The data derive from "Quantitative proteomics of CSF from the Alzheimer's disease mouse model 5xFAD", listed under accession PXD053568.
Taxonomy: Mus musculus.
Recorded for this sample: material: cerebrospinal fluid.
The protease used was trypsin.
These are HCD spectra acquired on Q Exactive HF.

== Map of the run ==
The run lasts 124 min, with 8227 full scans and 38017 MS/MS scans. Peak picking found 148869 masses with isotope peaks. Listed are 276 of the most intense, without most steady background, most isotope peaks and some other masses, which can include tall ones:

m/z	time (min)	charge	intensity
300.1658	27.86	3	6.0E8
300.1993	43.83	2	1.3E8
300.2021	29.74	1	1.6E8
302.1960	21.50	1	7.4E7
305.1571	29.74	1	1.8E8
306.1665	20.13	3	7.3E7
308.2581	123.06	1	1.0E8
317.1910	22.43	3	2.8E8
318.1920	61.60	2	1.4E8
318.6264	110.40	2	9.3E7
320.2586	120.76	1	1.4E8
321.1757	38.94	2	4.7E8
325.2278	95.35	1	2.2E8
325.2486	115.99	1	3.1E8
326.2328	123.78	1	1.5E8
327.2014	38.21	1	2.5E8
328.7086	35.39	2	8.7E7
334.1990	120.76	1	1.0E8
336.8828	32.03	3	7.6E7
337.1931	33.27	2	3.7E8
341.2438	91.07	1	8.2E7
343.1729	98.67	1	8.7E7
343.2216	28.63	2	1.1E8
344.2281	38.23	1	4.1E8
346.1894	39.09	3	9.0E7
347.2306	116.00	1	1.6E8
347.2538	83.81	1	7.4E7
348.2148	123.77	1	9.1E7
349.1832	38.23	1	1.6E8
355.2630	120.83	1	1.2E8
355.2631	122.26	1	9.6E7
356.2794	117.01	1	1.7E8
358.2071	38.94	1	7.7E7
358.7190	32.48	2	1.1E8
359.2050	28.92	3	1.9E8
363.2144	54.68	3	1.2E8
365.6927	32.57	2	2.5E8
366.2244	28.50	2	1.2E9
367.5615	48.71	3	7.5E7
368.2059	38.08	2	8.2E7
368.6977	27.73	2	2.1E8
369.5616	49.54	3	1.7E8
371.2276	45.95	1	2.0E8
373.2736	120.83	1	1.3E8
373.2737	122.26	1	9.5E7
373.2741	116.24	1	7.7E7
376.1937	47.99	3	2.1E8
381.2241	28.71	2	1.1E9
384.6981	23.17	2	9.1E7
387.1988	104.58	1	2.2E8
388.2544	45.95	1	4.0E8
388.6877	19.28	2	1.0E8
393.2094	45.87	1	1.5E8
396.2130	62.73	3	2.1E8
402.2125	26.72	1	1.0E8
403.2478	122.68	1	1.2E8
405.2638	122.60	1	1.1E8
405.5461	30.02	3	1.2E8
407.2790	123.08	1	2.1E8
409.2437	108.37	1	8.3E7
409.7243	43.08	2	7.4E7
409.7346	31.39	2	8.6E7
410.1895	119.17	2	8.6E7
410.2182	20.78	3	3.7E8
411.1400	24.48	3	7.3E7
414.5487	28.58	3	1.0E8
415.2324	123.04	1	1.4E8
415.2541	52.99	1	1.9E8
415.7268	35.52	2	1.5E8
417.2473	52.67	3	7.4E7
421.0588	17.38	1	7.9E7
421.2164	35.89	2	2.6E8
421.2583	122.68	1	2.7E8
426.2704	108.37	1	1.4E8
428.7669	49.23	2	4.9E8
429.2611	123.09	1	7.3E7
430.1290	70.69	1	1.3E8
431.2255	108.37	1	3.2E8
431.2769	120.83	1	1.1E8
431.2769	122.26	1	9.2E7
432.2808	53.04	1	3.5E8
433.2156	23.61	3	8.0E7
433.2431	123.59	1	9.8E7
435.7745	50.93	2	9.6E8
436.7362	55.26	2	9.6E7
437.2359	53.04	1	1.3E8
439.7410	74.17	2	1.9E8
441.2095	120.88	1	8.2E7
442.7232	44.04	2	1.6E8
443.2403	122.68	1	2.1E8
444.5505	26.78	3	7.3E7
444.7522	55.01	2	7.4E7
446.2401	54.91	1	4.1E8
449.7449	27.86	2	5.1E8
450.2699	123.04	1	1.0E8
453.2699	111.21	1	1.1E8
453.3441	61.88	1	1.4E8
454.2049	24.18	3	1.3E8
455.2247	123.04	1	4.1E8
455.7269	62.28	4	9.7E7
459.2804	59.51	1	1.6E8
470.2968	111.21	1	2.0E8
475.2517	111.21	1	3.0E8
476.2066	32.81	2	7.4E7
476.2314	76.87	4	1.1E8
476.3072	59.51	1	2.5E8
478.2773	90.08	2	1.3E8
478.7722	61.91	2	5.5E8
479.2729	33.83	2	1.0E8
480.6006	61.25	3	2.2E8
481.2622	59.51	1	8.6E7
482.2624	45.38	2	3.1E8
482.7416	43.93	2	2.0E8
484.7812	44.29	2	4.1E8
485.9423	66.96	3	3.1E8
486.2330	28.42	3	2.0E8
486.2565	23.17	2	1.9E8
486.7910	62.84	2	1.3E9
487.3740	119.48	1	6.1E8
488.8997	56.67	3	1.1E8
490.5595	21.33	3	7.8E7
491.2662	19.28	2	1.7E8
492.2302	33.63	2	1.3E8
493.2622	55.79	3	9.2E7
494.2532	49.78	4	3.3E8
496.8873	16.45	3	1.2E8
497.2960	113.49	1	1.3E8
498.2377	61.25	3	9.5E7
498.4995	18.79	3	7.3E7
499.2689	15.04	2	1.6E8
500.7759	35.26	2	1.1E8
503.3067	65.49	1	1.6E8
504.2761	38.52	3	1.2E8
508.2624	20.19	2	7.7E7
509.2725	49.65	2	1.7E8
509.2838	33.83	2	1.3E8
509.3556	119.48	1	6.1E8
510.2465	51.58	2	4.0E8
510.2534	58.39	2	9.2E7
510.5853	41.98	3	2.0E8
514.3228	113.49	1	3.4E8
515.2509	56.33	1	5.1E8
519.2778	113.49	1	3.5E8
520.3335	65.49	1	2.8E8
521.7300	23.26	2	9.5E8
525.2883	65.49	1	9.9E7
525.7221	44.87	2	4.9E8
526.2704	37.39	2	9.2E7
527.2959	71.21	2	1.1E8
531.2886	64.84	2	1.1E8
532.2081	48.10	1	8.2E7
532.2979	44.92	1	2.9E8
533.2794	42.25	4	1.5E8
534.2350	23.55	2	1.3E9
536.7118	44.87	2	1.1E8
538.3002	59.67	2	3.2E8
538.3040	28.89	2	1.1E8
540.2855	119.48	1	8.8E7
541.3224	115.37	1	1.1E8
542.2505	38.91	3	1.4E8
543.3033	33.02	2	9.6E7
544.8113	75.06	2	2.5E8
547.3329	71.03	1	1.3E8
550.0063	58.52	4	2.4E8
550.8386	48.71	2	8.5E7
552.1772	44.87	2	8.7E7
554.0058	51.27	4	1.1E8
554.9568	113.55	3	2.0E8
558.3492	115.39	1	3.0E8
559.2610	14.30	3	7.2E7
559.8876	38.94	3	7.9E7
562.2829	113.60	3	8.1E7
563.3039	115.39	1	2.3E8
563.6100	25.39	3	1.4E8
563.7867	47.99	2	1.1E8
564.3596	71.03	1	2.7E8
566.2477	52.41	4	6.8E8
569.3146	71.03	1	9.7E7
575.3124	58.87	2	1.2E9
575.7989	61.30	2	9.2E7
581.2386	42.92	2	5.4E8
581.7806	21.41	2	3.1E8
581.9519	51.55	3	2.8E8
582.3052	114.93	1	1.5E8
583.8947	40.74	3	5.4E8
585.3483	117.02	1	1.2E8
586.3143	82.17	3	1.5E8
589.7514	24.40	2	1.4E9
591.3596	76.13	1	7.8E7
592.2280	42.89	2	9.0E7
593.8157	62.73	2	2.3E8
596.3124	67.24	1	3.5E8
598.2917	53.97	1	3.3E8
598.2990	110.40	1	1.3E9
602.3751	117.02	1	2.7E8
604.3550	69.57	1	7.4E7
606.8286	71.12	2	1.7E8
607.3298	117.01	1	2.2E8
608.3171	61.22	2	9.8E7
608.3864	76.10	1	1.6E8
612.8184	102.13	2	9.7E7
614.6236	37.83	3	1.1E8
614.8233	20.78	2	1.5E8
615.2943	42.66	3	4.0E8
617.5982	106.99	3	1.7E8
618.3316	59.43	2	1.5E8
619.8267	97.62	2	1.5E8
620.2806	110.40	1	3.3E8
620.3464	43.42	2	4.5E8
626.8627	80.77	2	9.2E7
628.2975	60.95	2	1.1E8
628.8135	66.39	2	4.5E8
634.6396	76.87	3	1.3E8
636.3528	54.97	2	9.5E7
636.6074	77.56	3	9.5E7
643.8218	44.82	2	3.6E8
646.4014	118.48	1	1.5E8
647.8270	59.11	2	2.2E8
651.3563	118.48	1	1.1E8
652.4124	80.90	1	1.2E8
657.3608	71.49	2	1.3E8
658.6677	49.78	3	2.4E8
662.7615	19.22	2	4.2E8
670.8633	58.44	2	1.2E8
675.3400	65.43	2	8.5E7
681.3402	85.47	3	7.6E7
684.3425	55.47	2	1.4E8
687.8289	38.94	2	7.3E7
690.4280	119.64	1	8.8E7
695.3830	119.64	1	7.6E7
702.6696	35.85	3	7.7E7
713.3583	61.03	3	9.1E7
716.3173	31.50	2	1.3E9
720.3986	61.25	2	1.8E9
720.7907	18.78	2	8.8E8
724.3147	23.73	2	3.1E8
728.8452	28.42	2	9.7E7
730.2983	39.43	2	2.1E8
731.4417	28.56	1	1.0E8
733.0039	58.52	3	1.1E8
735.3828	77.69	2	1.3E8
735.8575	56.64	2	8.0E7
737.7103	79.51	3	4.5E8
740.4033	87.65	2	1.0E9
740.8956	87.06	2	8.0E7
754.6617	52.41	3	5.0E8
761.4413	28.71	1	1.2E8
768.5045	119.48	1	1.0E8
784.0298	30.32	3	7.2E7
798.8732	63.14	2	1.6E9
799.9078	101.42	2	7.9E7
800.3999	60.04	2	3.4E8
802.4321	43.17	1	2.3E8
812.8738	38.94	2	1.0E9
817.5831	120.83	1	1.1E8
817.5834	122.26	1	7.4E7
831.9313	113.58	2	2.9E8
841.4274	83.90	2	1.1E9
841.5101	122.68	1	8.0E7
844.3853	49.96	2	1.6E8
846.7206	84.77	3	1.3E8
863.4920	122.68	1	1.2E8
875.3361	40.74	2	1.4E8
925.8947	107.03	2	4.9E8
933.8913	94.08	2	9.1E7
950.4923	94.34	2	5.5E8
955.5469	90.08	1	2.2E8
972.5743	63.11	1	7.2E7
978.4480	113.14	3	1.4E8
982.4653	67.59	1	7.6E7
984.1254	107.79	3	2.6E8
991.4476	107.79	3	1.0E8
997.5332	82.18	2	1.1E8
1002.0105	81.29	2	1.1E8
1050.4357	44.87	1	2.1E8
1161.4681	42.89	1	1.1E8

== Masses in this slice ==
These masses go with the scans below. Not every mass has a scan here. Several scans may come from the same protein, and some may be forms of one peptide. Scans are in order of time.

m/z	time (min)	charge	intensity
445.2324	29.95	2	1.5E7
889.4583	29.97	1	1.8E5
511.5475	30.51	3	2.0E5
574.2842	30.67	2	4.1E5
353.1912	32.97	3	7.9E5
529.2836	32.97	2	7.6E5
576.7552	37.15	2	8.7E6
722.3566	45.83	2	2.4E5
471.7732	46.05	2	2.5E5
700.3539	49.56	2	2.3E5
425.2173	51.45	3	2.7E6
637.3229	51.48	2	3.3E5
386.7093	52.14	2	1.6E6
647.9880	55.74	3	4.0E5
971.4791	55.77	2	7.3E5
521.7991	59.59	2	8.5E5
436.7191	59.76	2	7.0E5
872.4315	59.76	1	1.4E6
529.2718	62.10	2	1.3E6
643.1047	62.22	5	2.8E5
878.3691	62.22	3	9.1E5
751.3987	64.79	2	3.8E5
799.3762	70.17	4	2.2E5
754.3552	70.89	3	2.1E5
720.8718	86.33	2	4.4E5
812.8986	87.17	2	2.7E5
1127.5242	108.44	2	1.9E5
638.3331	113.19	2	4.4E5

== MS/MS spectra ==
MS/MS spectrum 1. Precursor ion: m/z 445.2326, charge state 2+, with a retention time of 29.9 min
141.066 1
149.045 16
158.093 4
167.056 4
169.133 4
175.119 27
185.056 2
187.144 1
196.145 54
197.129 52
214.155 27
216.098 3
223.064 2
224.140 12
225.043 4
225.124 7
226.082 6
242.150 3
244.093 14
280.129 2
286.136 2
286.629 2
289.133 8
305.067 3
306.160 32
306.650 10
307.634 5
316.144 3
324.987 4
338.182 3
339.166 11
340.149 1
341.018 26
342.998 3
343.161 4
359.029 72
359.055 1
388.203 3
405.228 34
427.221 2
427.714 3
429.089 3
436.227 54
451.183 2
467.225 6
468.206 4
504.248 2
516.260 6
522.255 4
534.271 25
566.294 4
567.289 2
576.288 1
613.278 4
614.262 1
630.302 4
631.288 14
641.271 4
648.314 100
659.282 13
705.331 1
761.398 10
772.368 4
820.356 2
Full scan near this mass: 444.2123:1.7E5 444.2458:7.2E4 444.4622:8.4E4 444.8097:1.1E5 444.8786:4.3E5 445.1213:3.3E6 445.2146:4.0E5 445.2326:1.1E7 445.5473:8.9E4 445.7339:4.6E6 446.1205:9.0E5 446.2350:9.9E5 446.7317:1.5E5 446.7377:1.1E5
Peak identities: y1-NH3 = 158.09, y1 = 175.12, a2 = 214.16, internal-NE-CO = 216.10, b2-H2O = 224.14, b2-NH3 = 225.12, internal-NE-H2O = 226.08, b2 = 242.15, internal-NE = 244.09, y2-NH3 = 289.13, y2 = 306.16, y5-NH3^2+ = 316.14, b3-H2O = 338.18, b3-NH3 = 339.17, internal-NEV = 343.16, y3-NH3 = 388.20, y3 = 405.23, precursor-H2O^2+ = 436.23, b4-H2O = 467.23, b4-NH3 = 468.21, y4-H2O = 516.26, y4 = 534.27, b5-H2O = 566.29, y5-H2O = 630.30, y5-NH3 = 631.29, y5 = 648.31, y6 = 761.40
Possible sequences:
1) QINEVMR: 0.99

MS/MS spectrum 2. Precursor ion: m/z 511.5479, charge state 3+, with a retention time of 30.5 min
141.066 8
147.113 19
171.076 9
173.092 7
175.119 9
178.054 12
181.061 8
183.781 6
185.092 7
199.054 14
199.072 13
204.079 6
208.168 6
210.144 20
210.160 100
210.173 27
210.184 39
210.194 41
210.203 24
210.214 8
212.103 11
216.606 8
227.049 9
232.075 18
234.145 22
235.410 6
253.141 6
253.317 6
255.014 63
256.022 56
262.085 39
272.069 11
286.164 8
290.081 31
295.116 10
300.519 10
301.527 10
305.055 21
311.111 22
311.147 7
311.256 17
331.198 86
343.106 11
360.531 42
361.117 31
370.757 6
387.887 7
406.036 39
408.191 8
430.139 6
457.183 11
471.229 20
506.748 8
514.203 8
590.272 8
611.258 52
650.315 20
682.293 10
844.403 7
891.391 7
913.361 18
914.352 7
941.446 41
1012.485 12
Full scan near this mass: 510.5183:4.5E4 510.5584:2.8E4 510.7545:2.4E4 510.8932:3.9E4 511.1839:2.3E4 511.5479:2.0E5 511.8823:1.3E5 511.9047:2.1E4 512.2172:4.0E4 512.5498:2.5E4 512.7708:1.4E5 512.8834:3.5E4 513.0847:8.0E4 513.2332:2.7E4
Peak identities: y1 = 147.11, y2 = 234.15, a2 = 262.09, b2-H2O = 272.07, b2 = 290.08, y3 = 331.20, b3-H2O = 343.11, b3 = 361.12, internal-HFGD = 457.18, y9^2+ = 471.23, y10^2+ = 506.75, internal-PGHFGD = 611.26, y6 = 650.32, y8 = 844.40, y9 = 941.45, y10 = 1012.49
Possible sequences:
1) C[Carbamidomethyl]EAC[Carbamidomethyl]APGHFGDPSK: 0.99

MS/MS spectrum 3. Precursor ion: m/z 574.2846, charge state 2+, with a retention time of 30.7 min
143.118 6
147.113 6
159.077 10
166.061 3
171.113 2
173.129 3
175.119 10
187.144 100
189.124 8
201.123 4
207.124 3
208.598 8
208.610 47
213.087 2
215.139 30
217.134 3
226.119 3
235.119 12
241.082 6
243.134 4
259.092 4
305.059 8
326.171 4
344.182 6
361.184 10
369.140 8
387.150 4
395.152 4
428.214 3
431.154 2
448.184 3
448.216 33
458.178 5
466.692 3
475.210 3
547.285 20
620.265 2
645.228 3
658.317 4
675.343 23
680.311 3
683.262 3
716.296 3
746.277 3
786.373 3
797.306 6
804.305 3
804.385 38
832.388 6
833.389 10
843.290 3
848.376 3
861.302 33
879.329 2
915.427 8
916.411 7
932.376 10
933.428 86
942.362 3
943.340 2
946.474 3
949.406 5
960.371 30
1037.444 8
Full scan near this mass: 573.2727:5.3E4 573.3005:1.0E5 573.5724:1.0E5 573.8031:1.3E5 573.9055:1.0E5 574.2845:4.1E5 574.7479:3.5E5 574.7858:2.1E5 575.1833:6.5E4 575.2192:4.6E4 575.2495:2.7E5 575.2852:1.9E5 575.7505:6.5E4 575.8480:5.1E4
Peak identities: y1 = 175.12, a2 = 187.14, b2 = 215.14, internal-EE-H2O = 241.08, internal-LE = 243.13, internal-EE = 259.09, b3-H2O = 326.17, b3 = 344.18, y3 = 361.18, internal-EEQ-H2O = 369.14, internal-EEQ = 387.15, y4 = 448.22, y5 = 547.29, y6-NH3 = 658.32, y6 = 675.34, y7-H2O = 786.37, y7 = 804.39, y8 = 933.43
Possible sequences:
1) TLEEQVSGER: 0.99

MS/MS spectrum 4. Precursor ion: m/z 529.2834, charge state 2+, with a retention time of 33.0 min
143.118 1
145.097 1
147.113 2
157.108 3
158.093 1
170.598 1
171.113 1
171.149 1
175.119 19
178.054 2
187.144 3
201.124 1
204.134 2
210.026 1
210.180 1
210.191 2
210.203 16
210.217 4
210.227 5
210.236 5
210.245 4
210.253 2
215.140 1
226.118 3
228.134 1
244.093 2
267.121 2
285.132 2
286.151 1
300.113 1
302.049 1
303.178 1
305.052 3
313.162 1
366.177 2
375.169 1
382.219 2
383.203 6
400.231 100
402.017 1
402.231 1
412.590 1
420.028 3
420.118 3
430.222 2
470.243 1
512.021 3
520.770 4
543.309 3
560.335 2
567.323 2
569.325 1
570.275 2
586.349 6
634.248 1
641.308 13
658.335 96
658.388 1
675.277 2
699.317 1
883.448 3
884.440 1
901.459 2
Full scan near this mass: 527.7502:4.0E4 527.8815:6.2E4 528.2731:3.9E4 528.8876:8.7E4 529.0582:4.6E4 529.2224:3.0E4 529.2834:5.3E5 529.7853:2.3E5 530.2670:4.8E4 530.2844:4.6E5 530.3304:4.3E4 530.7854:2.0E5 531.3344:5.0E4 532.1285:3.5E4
Peak identities: y1-H2O = 157.11, y1-NH3 = 158.09, y1 = 175.12, internal-PQ = 226.12, y2-NH3 = 286.15, b2-NH3 = 300.11, y2 = 303.18, y3-H2O = 382.22, y3-NH3 = 383.20, y3 = 400.23, a3 = 402.23, b3 = 430.22, precursor-NH3^2+ = 520.77, b4 = 543.31, b5-NH3 = 641.31, b5 = 658.34, b7 = 883.45, y7 = 901.46
Possible sequences:
1) RC[Carbamidomethyl]LLDPQR: 0.99

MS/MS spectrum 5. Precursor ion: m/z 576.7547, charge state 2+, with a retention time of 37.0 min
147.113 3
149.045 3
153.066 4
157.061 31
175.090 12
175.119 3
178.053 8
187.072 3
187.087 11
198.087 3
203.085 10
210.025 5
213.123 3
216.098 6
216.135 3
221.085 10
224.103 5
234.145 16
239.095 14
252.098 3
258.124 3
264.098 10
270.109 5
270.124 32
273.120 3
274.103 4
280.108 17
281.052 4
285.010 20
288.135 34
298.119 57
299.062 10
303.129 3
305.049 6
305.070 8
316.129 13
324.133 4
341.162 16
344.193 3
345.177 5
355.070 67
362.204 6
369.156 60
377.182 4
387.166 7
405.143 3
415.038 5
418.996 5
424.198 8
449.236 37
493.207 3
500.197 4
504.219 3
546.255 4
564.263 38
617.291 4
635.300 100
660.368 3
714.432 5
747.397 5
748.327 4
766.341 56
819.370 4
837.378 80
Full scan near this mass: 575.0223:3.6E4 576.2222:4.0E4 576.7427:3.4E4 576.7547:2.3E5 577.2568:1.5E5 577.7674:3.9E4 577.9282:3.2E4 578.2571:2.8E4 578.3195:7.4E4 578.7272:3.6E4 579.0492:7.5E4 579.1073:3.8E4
Peak identities: y1 = 147.11, internal-AM-CO = 175.09, internal-AD = 187.07, internal-SQ-H2O = 198.09, internal-AM = 203.09, internal-SQ = 216.10, y2-H2O = 216.14, y2 = 234.15, internal-WA = 258.12, internal-ADS = 274.10, a2 = 288.14, b2-H2O = 298.12, internal-SQS = 303.13, b2 = 316.13, y3-H2O = 344.19, y3-NH3 = 345.18, y3 = 362.20, b3-H2O = 369.16, b3 = 387.17, internal-MADS = 405.14, y4 = 449.24, b4-H2O = 500.20, y5-H2O = 546.26, y5 = 564.26, y6-H2O = 617.29, y6 = 635.30, y7-H2O = 748.33, y7 = 766.34, y8-H2O = 819.37, y8 = 837.38
Possible sequences:
1) EWAMADSQSK: 0.99

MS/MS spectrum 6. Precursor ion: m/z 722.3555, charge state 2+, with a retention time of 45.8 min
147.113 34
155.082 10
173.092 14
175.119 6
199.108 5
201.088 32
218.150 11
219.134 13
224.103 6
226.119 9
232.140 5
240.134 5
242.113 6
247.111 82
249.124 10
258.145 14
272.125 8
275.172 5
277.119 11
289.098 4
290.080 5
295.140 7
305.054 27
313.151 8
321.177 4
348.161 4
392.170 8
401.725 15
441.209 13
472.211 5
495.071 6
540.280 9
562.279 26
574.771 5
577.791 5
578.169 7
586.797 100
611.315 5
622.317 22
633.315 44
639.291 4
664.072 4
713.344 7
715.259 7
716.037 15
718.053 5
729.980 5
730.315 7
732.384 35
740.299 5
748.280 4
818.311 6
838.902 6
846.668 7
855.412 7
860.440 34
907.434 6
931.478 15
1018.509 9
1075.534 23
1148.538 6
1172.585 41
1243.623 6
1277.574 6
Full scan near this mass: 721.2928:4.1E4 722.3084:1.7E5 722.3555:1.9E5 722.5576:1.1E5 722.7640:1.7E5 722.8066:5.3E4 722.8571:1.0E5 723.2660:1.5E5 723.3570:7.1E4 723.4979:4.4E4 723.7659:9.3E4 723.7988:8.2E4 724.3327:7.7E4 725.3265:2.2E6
Peak identities: internal-PG = 155.08, a2 = 173.09, y1 = 175.12, b2 = 201.09, internal-PGS-H2O = 224.10, internal-APG = 226.12, y2 = 232.14, internal-PGS = 242.11, b3 = 272.13, internal-APGS = 313.15, y3 = 392.17, internal-PGSAQ = 441.21, internal-PGSAQV = 540.28, y5 = 562.28, y12-H2O^2+ = 577.79, y12^2+ = 586.80, y13^2+ = 622.32, y6 = 633.32, precursor-H2O^2+ = 713.34, y7 = 732.38, y8 = 860.44, y9 = 931.48, y10 = 1018.51, y11 = 1075.53, y12 = 1172.59, y13 = 1243.62
Possible sequences:
1) AEAPGSAQVAGLC[Carbamidomethyl]GR: 0.99

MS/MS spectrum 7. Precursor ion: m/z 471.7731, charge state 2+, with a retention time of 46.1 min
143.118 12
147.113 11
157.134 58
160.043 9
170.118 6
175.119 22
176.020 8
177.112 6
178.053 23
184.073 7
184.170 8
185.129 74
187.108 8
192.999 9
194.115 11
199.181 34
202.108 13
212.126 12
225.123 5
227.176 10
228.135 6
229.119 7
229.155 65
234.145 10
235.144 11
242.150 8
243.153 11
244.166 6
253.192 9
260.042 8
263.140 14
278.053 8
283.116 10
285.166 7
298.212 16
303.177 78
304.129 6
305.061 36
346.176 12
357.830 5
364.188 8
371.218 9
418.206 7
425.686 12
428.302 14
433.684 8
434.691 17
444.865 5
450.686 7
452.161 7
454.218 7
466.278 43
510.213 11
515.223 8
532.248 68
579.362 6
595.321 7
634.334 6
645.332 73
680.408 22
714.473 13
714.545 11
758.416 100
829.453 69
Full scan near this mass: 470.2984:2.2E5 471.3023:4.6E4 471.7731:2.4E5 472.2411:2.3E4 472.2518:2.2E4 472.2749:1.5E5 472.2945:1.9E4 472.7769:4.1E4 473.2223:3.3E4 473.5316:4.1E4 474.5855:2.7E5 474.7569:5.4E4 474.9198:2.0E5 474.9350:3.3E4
Peak identities: a2 = 157.13, y1 = 175.12, b2 = 185.13, internal-LI-CO = 199.18, internal-LI = 227.18, internal-IN = 228.14, y2-H2O = 285.17, b3 = 298.21, y2 = 303.18, y3 = 418.21, y4-NH3 = 515.22, y4 = 532.25, y5 = 645.33, y6 = 758.42, y7 = 829.45
Possible sequences:
1) IALINDQR: 0.99

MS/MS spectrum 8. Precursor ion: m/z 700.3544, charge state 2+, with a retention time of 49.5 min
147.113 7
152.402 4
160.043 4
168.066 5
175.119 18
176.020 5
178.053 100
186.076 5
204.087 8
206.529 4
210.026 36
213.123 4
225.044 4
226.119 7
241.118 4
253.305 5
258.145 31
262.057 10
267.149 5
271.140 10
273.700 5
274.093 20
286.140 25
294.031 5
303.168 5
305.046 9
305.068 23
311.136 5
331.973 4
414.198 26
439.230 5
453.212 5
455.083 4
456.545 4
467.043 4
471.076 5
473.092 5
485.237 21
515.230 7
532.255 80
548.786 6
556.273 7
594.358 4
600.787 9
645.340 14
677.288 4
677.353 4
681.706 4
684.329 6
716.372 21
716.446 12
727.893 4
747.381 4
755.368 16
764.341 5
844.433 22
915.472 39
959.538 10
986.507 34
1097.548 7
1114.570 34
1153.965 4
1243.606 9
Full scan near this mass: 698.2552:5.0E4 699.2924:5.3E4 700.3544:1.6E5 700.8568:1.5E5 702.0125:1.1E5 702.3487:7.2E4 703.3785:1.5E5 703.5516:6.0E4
Peak identities: y1 = 175.12, a2 = 258.15, internal-QAA = 271.14, b2 = 286.14, b3 = 414.20, b4 = 485.24, y4-NH3 = 515.23, y4 = 532.26, y10-H2O^2+ = 548.79, b5 = 556.27, y5 = 645.34, b6 = 684.33, y6 = 716.37, b7 = 755.37, y7 = 844.43, y8 = 915.47, y9 = 986.51, y10-NH3 = 1097.55, y10 = 1114.57, y11 = 1243.61
Possible sequences:
1) [Carbamidomethyl]-VEQAAQAIPMER: 0.85

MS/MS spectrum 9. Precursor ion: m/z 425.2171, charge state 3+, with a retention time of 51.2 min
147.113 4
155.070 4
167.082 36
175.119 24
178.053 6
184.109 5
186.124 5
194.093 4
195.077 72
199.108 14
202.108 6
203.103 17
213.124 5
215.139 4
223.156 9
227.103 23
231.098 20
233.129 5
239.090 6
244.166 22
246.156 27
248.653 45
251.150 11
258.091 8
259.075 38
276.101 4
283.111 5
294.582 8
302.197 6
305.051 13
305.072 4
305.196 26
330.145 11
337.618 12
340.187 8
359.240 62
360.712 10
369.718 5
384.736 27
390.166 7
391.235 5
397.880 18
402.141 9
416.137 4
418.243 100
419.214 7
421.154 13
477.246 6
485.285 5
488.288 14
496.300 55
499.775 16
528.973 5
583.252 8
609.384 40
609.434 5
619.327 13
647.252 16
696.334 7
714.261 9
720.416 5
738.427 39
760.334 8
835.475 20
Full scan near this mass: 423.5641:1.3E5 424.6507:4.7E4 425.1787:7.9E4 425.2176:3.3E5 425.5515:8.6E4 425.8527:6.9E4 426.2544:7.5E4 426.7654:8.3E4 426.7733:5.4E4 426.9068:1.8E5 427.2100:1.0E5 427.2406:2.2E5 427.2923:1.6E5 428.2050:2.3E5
Peak identities: y1 = 175.12, internal-PE-CO = 199.11, internal-LH-CO = 223.16, internal-PE = 227.10, y2 = 246.16, y4^2+ = 248.65, internal-LH = 251.15, b2-H2O = 258.09, b2-NH3 = 259.08, b2 = 276.10, y5^2+ = 305.20, internal-PEL = 340.19, y3 = 359.24, y6-H2O^2+ = 360.71, y6^2+ = 369.72, internal-YPE = 390.17, y7^2+ = 418.24, precursor-H2O^3+ = 419.21, b3-H2O = 421.15, internal-PELH = 477.25, y4 = 496.30, y8^2+ = 499.78, y5 = 609.38, b5-H2O = 647.25, y6-H2O = 720.42, y6 = 738.43, b6-H2O = 760.33, y7 = 835.48
Possible sequences:
1) QM[Oxidation]YPELHIAR: 0.99

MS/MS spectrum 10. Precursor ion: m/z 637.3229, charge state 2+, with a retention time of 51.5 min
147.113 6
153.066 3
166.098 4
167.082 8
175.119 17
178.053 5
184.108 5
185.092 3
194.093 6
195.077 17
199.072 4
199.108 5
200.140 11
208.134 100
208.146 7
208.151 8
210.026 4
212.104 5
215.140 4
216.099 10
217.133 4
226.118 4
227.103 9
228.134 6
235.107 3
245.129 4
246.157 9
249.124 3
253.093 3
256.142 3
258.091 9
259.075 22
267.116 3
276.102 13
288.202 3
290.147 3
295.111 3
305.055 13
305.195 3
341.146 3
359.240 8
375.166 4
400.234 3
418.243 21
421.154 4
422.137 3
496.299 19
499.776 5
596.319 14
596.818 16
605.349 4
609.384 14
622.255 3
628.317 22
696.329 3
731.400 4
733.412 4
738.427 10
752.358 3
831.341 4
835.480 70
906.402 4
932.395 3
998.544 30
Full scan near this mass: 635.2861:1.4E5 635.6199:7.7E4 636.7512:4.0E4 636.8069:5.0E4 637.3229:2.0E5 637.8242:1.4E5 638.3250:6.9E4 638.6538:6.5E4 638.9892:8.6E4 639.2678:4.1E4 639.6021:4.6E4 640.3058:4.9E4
The same neutral mass as scan 9, in a different charge state and at about the same time. The peaks in common include that scan's y3, y4, y5, y5^2+, y6, y7, y7^2+ and y8^2+.
Peak identities: y1 = 175.12, internal-PE-CO = 199.11, b2-CH4SO = 212.10, internal-PE = 227.10, y2 = 246.16, b2-H2O = 258.09, b2-NH3 = 259.08, b2 = 276.10, y5^2+ = 305.20, y3 = 359.24, b3-CH4SO = 375.17, y7^2+ = 418.24, b3-H2O = 421.15, b3-NH3 = 422.14, y4 = 496.30, y8^2+ = 499.78, y5 = 609.38, precursor-H2O^2+ = 628.32, y6 = 738.43, y7 = 835.48, y8 = 998.54
Possible sequences:
1) QM[Oxidation]YPELHIAR: 0.99

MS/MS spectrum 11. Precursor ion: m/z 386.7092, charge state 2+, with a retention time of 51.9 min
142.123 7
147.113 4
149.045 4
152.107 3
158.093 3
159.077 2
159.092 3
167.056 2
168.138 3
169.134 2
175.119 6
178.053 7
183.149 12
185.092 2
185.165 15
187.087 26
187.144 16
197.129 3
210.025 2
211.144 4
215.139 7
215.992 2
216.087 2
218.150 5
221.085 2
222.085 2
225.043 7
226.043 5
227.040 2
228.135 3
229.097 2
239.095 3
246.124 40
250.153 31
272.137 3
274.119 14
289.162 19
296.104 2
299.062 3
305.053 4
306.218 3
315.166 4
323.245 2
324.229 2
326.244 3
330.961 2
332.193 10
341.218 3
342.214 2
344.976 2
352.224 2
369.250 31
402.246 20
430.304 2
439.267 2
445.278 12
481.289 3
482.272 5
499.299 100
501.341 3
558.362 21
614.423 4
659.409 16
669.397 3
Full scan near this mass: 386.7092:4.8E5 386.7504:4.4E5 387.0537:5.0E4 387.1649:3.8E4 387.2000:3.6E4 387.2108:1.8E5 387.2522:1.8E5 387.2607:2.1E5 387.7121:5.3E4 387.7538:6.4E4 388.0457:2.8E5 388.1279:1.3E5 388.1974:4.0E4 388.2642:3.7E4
Peak identities: y1-NH3 = 158.09, imm W = 159.09, y1 = 175.12, internal-PL-CO = 183.15, internal-PL = 211.14, internal-LGG = 228.14, a2 = 246.12, y5^2+ = 250.15, y3-NH3 = 272.14, b2 = 274.12, y3 = 289.16, y4 = 402.25, y5-NH3 = 482.27, y5 = 499.30
Possible sequences:
1) SWPLGGR: 0.95

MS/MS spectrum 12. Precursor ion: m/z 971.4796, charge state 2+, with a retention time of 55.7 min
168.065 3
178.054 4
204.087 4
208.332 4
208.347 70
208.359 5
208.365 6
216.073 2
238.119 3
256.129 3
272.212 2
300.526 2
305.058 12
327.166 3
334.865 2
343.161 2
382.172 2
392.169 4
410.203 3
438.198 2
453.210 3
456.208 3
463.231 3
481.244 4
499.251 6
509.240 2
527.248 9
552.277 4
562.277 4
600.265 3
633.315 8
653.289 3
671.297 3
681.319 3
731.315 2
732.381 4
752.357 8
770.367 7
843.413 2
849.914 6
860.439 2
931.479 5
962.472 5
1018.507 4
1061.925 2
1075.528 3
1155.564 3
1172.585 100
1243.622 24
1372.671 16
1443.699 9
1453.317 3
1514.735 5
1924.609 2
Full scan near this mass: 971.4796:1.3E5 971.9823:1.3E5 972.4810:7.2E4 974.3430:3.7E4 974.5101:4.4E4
Compared with scan 6, this peptide measures about 498.25 Da heavier. The peaks in common include that scan's y6, y7, y8, y9, y10, y11, y12 and y13. Shifted by that mass: that scan's b3 to 770.37 (b9 here).
Peak identities: internal-PSA-H2O = 238.12, internal-PSA = 256.13, internal-PSAA = 327.17, internal-SPSA = 343.16, y3 = 392.17, b5-H2O = 410.20, internal-PSAAE = 456.21, b6-H2O = 481.24, b6 = 499.25, internal-PSAAEA = 527.25, b7-H2O = 552.28, y5 = 562.28, y6 = 633.32, b8-H2O = 681.32, y7 = 732.38, b9-H2O = 752.36, b9 = 770.37, y8-NH3 = 843.41, y18^2+ = 849.91, y8 = 860.44, y9 = 931.48, precursor-H2O^2+ = 962.47, y10 = 1018.51, y11 = 1075.53, y12-NH3 = 1155.56, y12 = 1172.59, y13 = 1243.62, y14 = 1372.67, y15 = 1443.70, y16 = 1514.74
Possible sequences:
1) VGSPSAAEAPGSAQVAGLC[Carbamidomethyl]GR: 0.99

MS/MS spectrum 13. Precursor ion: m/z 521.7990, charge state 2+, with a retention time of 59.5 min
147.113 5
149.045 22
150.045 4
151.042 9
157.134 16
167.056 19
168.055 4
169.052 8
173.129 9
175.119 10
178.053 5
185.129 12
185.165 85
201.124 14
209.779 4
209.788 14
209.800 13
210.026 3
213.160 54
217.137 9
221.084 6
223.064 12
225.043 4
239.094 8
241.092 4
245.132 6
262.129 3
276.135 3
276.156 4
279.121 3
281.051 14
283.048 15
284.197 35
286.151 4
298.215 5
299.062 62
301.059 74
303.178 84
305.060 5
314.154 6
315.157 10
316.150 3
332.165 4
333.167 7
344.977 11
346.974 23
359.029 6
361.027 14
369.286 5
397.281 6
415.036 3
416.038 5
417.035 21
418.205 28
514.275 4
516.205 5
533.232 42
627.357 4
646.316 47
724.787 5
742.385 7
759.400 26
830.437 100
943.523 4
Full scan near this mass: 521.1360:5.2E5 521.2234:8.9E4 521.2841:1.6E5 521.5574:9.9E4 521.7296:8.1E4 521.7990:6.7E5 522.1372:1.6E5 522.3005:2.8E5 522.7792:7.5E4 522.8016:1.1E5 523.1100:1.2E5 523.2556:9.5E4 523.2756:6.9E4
Against scan 7, this peptide measures about 100.05 Da heavier. Recurring here: that scan's y1, y2 and y3.
Peak identities: internal-IA-CO = 157.13, y1 = 175.12, internal-IA = 185.13, a2 = 185.17, b2 = 213.16, b3 = 284.20, y2-NH3 = 286.15, internal-IAL = 298.22, y2 = 303.18, a4 = 369.29, b4 = 397.28, y3 = 418.21, y4-NH3 = 516.21, y4 = 533.23, y5 = 646.32, y6 = 759.40, y7 = 830.44, y8 = 943.52
Possible sequences:
1) VIALIN[Deamidated]DQR: 0.99

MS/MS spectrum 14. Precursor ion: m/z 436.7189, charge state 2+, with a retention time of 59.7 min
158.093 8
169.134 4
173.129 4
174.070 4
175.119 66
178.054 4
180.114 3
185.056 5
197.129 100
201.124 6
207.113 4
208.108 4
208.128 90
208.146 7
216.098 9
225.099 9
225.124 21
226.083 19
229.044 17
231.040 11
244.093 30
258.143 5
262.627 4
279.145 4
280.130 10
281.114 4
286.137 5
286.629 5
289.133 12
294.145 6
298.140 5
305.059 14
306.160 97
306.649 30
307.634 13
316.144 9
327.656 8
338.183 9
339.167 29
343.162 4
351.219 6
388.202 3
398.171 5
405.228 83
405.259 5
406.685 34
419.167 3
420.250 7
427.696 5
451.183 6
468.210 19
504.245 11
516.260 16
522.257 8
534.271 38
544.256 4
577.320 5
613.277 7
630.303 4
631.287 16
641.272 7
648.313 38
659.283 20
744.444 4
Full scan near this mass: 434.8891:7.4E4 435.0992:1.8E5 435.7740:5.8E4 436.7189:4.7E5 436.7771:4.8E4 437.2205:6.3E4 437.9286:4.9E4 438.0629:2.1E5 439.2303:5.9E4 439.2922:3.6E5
Relative to scan 1, this peptide measures about 17.03 Da lighter. Shared peaks include that scan's y1, y2, y3, y4 and y5. Moved by the same mass: that scan's b2 to 225.12.
Peak identities: y1-NH3 = 158.09, y1 = 175.12, a2 = 197.13, b2-H2O = 207.11, internal-NE-CO = 216.10, b2 = 225.12, internal-NE-H2O = 226.08, internal-NE = 244.09, y2-NH3 = 289.13, y2 = 306.16, y5-NH3^2+ = 316.14, b3 = 339.17, internal-NEV = 343.16, y3-NH3 = 388.20, y3 = 405.23, b4-NH3 = 451.18, b4 = 468.21, y4-H2O = 516.26, y4 = 534.27, y5-H2O = 630.30, y5-NH3 = 631.29, y5 = 648.31
Possible sequences:
1) [Gln->pyro-Glu]-QINEVMR: 0.99

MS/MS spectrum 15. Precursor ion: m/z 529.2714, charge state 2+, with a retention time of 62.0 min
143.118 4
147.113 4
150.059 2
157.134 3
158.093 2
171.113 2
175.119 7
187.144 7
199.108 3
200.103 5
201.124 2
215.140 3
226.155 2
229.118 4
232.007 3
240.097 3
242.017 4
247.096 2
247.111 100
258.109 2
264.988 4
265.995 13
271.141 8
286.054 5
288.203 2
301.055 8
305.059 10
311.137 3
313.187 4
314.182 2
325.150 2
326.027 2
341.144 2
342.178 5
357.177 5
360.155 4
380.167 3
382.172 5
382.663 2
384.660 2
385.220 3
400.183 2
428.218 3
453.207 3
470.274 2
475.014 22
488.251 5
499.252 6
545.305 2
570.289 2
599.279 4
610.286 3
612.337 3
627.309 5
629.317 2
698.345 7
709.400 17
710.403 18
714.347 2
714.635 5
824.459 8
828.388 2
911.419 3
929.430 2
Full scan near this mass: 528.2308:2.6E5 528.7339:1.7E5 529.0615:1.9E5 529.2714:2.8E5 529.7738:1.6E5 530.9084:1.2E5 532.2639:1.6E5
Peak identities: y1 = 150.06, a2 = 201.12, b2 = 229.12, y2 = 247.11, internal-QAA = 271.14, internal-QAI = 313.19, internal-AAQA = 342.18, b3 = 357.18, internal-EQAA = 400.18, b4 = 428.22, b5 = 499.25, b6-NH3 = 610.29, b6 = 627.31, b7 = 698.35
Possible sequences:
1) VEQAAQAIPM: 0.99

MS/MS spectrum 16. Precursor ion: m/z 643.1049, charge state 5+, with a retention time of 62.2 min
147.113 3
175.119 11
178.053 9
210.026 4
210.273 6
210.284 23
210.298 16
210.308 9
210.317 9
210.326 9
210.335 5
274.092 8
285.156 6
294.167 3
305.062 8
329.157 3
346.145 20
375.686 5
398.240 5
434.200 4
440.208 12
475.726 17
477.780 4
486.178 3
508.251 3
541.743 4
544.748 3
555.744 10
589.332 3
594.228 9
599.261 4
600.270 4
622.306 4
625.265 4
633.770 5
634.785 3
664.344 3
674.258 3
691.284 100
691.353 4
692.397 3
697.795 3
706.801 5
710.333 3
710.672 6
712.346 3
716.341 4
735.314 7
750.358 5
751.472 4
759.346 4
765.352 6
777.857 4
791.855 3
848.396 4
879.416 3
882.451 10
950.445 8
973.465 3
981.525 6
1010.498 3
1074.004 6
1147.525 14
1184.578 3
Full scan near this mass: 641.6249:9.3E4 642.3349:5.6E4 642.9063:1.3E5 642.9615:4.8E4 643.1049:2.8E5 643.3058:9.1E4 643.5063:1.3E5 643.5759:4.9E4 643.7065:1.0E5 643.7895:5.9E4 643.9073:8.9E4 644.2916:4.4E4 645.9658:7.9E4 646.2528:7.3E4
Peak identities: y1 = 175.12, b2 = 294.17, y6^2+ = 346.15, b6^2+ = 375.69, y4 = 434.20, b7^2+ = 440.21, b8^2+ = 475.73, b9^2+ = 555.74, y5 = 594.23, b10^2+ = 599.26, b5 = 622.31, b11-H2O^2+ = 633.77, y6-NH3 = 674.26, y6 = 691.28, b12-H2O^2+ = 697.80, b12^2+ = 706.80, b20^3+ = 716.34, b13^2+ = 735.31, b6 = 750.36, b21^3+ = 765.35, b14^2+ = 791.86, b15^2+ = 848.40, b8 = 950.45, b17^2+ = 973.47, b20^2+ = 1074.00, b21^2+ = 1147.53
Possible sequences:
1) RHQEAQEAC[Carbamidomethyl]SSQGLILHGSGM[Oxidation]LLPC[Carbamidomethyl]GSDR picked at isotope +1: 0.99

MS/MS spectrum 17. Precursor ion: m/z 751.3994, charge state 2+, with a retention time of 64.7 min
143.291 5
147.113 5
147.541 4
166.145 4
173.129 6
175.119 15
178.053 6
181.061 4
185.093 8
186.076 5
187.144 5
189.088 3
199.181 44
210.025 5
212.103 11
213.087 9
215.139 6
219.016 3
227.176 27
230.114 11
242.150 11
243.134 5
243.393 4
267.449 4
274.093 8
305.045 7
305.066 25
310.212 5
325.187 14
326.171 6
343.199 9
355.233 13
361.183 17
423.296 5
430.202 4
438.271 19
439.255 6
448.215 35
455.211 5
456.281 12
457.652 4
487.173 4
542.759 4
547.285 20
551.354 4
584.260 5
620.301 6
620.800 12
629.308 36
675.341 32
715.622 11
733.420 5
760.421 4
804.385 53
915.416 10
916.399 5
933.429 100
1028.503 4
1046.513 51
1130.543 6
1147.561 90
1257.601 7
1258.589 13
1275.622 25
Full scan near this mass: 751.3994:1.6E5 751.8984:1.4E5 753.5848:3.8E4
Compared with scan 3, the neutral mass is about 354.23 Da heavier. The peaks in common include scan 3's y1, y3, y4, y5, y6, y7 and y8.
Peak identities: y1 = 175.12, internal-TL-CO = 187.14, a2 = 199.18, internal-QT-H2O = 212.10, internal-TL = 215.14, b2 = 227.18, internal-QT = 230.11, internal-LQ = 242.15, internal-LE = 243.13, internal-LQT-H2O = 325.19, internal-LQT = 343.20, b3 = 355.23, y3 = 361.18, y4-H2O = 430.20, b4-H2O = 438.27, b4-NH3 = 439.26, y4 = 448.22, b4 = 456.28, y5 = 547.29, b5-H2O = 551.35, y11-H2O^2+ = 629.31, y6 = 675.34, y7 = 804.39, y8-H2O = 915.42, y8-NH3 = 916.40, y8 = 933.43, y9-H2O = 1028.50, y9 = 1046.51, y10-NH3 = 1130.54, y10 = 1147.56, y11-H2O = 1257.60, y11-NH3 = 1258.59, y11 = 1275.62
Possible sequences:
1) ILQTLEEQVSGER: 0.99

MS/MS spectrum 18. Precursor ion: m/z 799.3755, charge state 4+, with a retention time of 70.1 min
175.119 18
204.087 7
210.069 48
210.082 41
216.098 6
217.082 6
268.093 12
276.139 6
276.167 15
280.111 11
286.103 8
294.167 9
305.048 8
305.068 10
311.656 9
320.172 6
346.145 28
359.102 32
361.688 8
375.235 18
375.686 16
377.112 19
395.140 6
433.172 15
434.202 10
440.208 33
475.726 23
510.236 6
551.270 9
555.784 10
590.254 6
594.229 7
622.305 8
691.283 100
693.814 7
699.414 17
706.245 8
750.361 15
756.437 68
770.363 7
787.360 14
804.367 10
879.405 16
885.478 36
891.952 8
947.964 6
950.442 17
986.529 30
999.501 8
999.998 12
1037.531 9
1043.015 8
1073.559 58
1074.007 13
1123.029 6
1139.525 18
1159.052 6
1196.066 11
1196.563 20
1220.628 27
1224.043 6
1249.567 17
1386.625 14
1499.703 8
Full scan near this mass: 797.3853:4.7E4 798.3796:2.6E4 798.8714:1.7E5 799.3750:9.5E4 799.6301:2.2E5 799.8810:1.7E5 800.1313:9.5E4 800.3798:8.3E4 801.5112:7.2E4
Peak identities: y1 = 175.12, internal-SQ = 216.10, b4^2+ = 276.14, b2 = 294.17, b5^2+ = 311.66, y6^2+ = 346.15, b6^2+ = 375.69, y4 = 434.20, b7^2+ = 440.21, b8^2+ = 475.73, b4 = 551.27, b10-H2O^2+ = 590.25, y5 = 594.23, b5 = 622.31, y6 = 691.28, y13^2+ = 693.81, b6 = 750.36, y7 = 804.37, b7 = 879.41, y17^2+ = 891.95, b8 = 950.44, y19^2+ = 999.50, y19^2+ M+1 = 1000.00, y20^2+ = 1043.02, b20^2+ = 1074.01, y21^2+ = 1123.03, b21^2+ = 1139.53, b22^2+ = 1196.07, b22^2+ M+1 = 1196.56, y12 = 1249.57, y13 = 1386.63, y14 = 1499.70
Possible sequences:
1) RHQEAQEAC[Carbamidomethyl]SSQGLILHGSGMLLPC[Carbamidomethyl]GSDR: 0.99

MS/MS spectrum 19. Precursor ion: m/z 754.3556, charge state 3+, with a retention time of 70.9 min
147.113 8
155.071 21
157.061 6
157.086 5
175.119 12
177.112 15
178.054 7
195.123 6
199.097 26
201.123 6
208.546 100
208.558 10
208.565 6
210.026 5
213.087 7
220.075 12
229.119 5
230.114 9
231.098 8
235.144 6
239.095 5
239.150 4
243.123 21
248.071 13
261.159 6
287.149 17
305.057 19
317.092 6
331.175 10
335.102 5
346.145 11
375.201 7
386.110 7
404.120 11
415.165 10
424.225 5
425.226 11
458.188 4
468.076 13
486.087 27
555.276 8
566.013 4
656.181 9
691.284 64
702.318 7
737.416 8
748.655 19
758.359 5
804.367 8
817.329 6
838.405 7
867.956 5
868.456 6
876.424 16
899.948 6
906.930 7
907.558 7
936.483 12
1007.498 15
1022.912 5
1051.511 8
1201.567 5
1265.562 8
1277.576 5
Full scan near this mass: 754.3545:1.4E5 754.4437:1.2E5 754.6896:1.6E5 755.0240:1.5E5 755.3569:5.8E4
Relative to scan 18, the neutral mass is about 933.43 Da lighter. Recurring here: scan 18's y1, y6, y6^2+ and y7.
Peak identities: y1 = 175.12, a2 = 220.08, b2 = 248.07, b3-H2O = 317.09, b3 = 335.10, y6^2+ = 346.15, y6 = 691.28, y14^2+ = 758.36, y7 = 804.37, y17-CH4SO^2+ = 867.96, y17-CH4SO^2+ M+1 = 868.46, y17^2+ = 899.95, y19^2+ = 1007.50, y12-CH4SO = 1201.57, y12 = 1265.56
Possible sequences:
1) C[Carbamidomethyl]SSQGLILHGSGM[Oxidation]LLPC[Carbamidomethyl]GSDR: 0.90

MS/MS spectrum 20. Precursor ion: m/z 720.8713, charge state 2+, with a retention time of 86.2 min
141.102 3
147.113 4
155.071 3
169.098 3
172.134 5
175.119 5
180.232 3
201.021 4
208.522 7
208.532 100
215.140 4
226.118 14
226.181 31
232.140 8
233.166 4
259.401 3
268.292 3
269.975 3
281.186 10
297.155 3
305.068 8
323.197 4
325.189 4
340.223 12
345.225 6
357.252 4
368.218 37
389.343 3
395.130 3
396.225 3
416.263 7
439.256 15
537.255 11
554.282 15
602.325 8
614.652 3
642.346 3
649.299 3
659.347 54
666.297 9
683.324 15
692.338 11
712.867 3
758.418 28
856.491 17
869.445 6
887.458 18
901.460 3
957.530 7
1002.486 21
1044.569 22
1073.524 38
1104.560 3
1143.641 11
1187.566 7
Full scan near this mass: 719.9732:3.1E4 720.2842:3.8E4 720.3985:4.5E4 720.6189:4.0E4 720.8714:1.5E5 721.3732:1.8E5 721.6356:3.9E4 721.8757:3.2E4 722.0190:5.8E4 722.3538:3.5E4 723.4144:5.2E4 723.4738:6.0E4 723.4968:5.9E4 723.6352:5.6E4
Peak identities: y1 = 175.12, y2 = 232.14, b3-NH3 = 325.19, y3 = 345.23, y4 = 416.26, y6 = 602.33, y7 = 659.35, y8 = 758.42, y9-H2O = 869.45, y9 = 887.46, y10 = 1002.49
Possible sequences:
1) KVNPDEVGGEALGR: 0.90

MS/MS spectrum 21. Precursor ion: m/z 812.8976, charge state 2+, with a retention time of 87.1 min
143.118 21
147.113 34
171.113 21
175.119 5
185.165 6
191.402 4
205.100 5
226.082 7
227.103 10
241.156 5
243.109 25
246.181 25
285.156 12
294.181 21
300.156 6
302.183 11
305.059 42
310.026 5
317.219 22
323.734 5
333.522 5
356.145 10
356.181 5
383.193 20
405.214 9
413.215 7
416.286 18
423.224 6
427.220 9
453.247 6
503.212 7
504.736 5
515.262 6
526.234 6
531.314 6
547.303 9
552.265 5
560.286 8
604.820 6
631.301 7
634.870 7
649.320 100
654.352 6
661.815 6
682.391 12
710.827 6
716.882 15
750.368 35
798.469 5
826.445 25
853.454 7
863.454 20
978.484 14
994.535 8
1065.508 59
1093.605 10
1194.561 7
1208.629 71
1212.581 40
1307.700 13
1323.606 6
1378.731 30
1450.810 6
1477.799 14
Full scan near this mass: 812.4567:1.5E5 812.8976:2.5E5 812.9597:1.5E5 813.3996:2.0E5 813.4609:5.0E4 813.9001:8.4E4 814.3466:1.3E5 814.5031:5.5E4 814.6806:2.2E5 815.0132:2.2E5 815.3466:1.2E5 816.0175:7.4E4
Peak identities: a2 = 143.12, y1 = 147.11, b2 = 171.11, internal-PE = 227.10, internal-NQ = 243.11, b3 = 285.16, y2 = 294.18, internal-PEE = 356.15, y3-H2O = 405.21, b4 = 413.22, y3 = 423.22, internal-DLTP = 427.22, internal-PEEF = 503.21, y4 = 552.27, b5 = 560.29, y5 = 649.32, y11-H2O^2+ = 661.82, y6 = 750.37, y7 = 863.45, y8 = 978.48, y9 = 1065.51, y10-H2O = 1194.56, y10 = 1212.58, y11-NH3 = 1323.61
Possible sequences:
1) GLNQFSDLTPEEFK: 0.99

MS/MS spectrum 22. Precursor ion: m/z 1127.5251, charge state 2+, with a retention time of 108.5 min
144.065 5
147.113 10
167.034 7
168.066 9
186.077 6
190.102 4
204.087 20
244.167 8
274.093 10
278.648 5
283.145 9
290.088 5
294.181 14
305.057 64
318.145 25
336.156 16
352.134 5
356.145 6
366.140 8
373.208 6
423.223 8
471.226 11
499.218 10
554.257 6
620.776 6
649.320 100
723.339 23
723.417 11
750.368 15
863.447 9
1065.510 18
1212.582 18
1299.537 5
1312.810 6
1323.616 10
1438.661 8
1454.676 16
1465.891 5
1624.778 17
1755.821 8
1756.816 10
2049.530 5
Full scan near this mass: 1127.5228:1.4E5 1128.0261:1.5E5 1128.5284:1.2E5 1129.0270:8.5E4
Relative to scan 21, the neutral mass is about 629.25 Da heavier. Recurring here: that scan's y1, y2, y3, y5, y6, y7, y9 and y10.
Peak identities: y1 = 147.11, y2 = 294.18, b3-H2O = 318.15, b3 = 336.16, internal-YMG = 352.13, internal-PEE = 356.15, y3 = 423.22, a4 = 471.23, b4 = 499.22, y5 = 649.32, y6 = 750.37, y7 = 863.45, y9 = 1065.51, y10 = 1212.58, y11-NH3 = 1323.62, y12 = 1454.68, y14 = 1624.78, y15 = 1755.82, y15 M+1 = 1756.82
Possible sequences:
1) TSFYMGLNQFSDLTPEEFK: 0.99

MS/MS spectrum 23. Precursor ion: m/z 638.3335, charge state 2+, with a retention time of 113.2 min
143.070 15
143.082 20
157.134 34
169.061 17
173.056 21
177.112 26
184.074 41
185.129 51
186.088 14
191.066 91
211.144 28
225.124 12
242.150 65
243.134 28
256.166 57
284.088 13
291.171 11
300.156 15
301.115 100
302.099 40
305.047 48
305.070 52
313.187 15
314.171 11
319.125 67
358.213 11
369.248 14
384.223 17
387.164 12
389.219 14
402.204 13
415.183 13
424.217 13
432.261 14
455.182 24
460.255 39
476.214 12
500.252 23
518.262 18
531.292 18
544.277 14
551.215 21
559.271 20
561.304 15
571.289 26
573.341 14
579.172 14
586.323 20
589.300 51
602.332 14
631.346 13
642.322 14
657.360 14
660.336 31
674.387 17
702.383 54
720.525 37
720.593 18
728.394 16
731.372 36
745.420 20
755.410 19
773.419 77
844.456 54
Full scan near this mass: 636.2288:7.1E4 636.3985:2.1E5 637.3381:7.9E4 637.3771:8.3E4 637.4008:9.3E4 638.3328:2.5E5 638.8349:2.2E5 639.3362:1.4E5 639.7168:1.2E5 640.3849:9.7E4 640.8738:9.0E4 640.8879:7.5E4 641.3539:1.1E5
Peak identities: b2 = 143.08, y2-H2O = 173.06, y2 = 191.07, b3 = 256.17, internal-LEG = 300.16, y3-H2O = 301.12, y3-NH3 = 302.10, internal-ALQ = 313.19, internal-ALE = 314.17, y3 = 319.13, internal-LAAL = 369.25, internal-AALQ = 384.22, internal-GFLA = 389.22, y4-NH3 = 415.18, b5-H2O = 424.22, a6 = 561.30, b6-H2O = 571.29, b6 = 589.30, a7 = 674.39, b7 = 702.38, a8 = 745.42, b8-H2O = 755.41, b8 = 773.42, b9 = 844.46
Possible sequences:
1) AALEGFLAALQGD: 0.99

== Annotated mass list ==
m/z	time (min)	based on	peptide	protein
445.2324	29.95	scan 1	QINEVMR	Aplp1
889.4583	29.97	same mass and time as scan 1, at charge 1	QINEVMR	Aplp1
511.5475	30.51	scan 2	C[Carbamidomethyl]EAC[Carbamidomethyl]APGHFGDPSK	Lamb2
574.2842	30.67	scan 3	TLEEQVSGER	Aplp1
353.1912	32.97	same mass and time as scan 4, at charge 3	RC[Carbamidomethyl]LLDPQR	Aplp1
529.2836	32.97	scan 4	RC[Carbamidomethyl]LLDPQR	Aplp1
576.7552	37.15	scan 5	EWAMADSQSK	Aplp1
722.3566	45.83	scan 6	AEAPGSAQVAGLC[Carbamidomethyl]GR	Aplp1
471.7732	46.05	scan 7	IALINDQR	Aplp1
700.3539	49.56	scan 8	[Carbamidomethyl]-VEQAAQAIPMER	Aplp1
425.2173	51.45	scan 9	QM[Oxidation]YPELHIAR	Aplp1
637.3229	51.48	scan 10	QM[Oxidation]YPELHIAR	Aplp1
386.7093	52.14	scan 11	SWPLGGR	Aplp1
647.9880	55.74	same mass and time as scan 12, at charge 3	VGSPSAAEAPGSAQVAGLC[Carbamidomethyl]GR	Aplp1
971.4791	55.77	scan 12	VGSPSAAEAPGSAQVAGLC[Carbamidomethyl]GR	Aplp1
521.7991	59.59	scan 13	VIALIN[Deamidated]DQR	Aplp1
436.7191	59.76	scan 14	[Gln->pyro-Glu]-QINEVMR	Aplp1
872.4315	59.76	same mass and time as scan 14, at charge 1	[Gln->pyro-Glu]-QINEVMR	Aplp1
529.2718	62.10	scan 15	VEQAAQAIPM	Aplp1
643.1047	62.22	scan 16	RHQEAQEAC[Carbamidomethyl]SSQGLILHGSGM[Oxidation]LLPC[Carbamidomethyl]GSDR picked at isotope +1	Aplp1
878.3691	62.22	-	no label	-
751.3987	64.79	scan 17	ILQTLEEQVSGER	Aplp1
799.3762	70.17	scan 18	RHQEAQEAC[Carbamidomethyl]SSQGLILHGSGMLLPC[Carbamidomethyl]GSDR	Aplp1
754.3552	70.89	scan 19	C[Carbamidomethyl]SSQGLILHGSGM[Oxidation]LLPC[Carbamidomethyl]GSDR	Aplp1
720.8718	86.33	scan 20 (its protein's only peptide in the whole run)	KVNPDEVGGEALGR	Hbb-b2 (or a close relative) (rests on one peptide)
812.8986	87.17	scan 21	GLNQFSDLTPEEFK	Ctla2a
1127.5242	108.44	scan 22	TSFYMGLNQFSDLTPEEFK	Ctla2a
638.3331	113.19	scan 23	AALEGFLAALQGD	Aplp1

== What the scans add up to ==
- Scans 1, 3, 4, 5, 6, 7, 8, 9, 10, 11, 12, 13, 14, 15, 16, 17, 18, 19 and 23: 16 peptides of Amyloid beta precursor like protein 1 (Aplp1, Q03157). These scans cover residues 42-62, 83-90, 97-118, 173-201, 230-236, 328-344, 361-373, 384-392 and 394-406 of its 654 residues.
- Scans 21 and 22: 2 peptides of Protein CTLA-2-alpha (Ctla2a, P12399). These scans cover residues 82-100 of its 137 residues.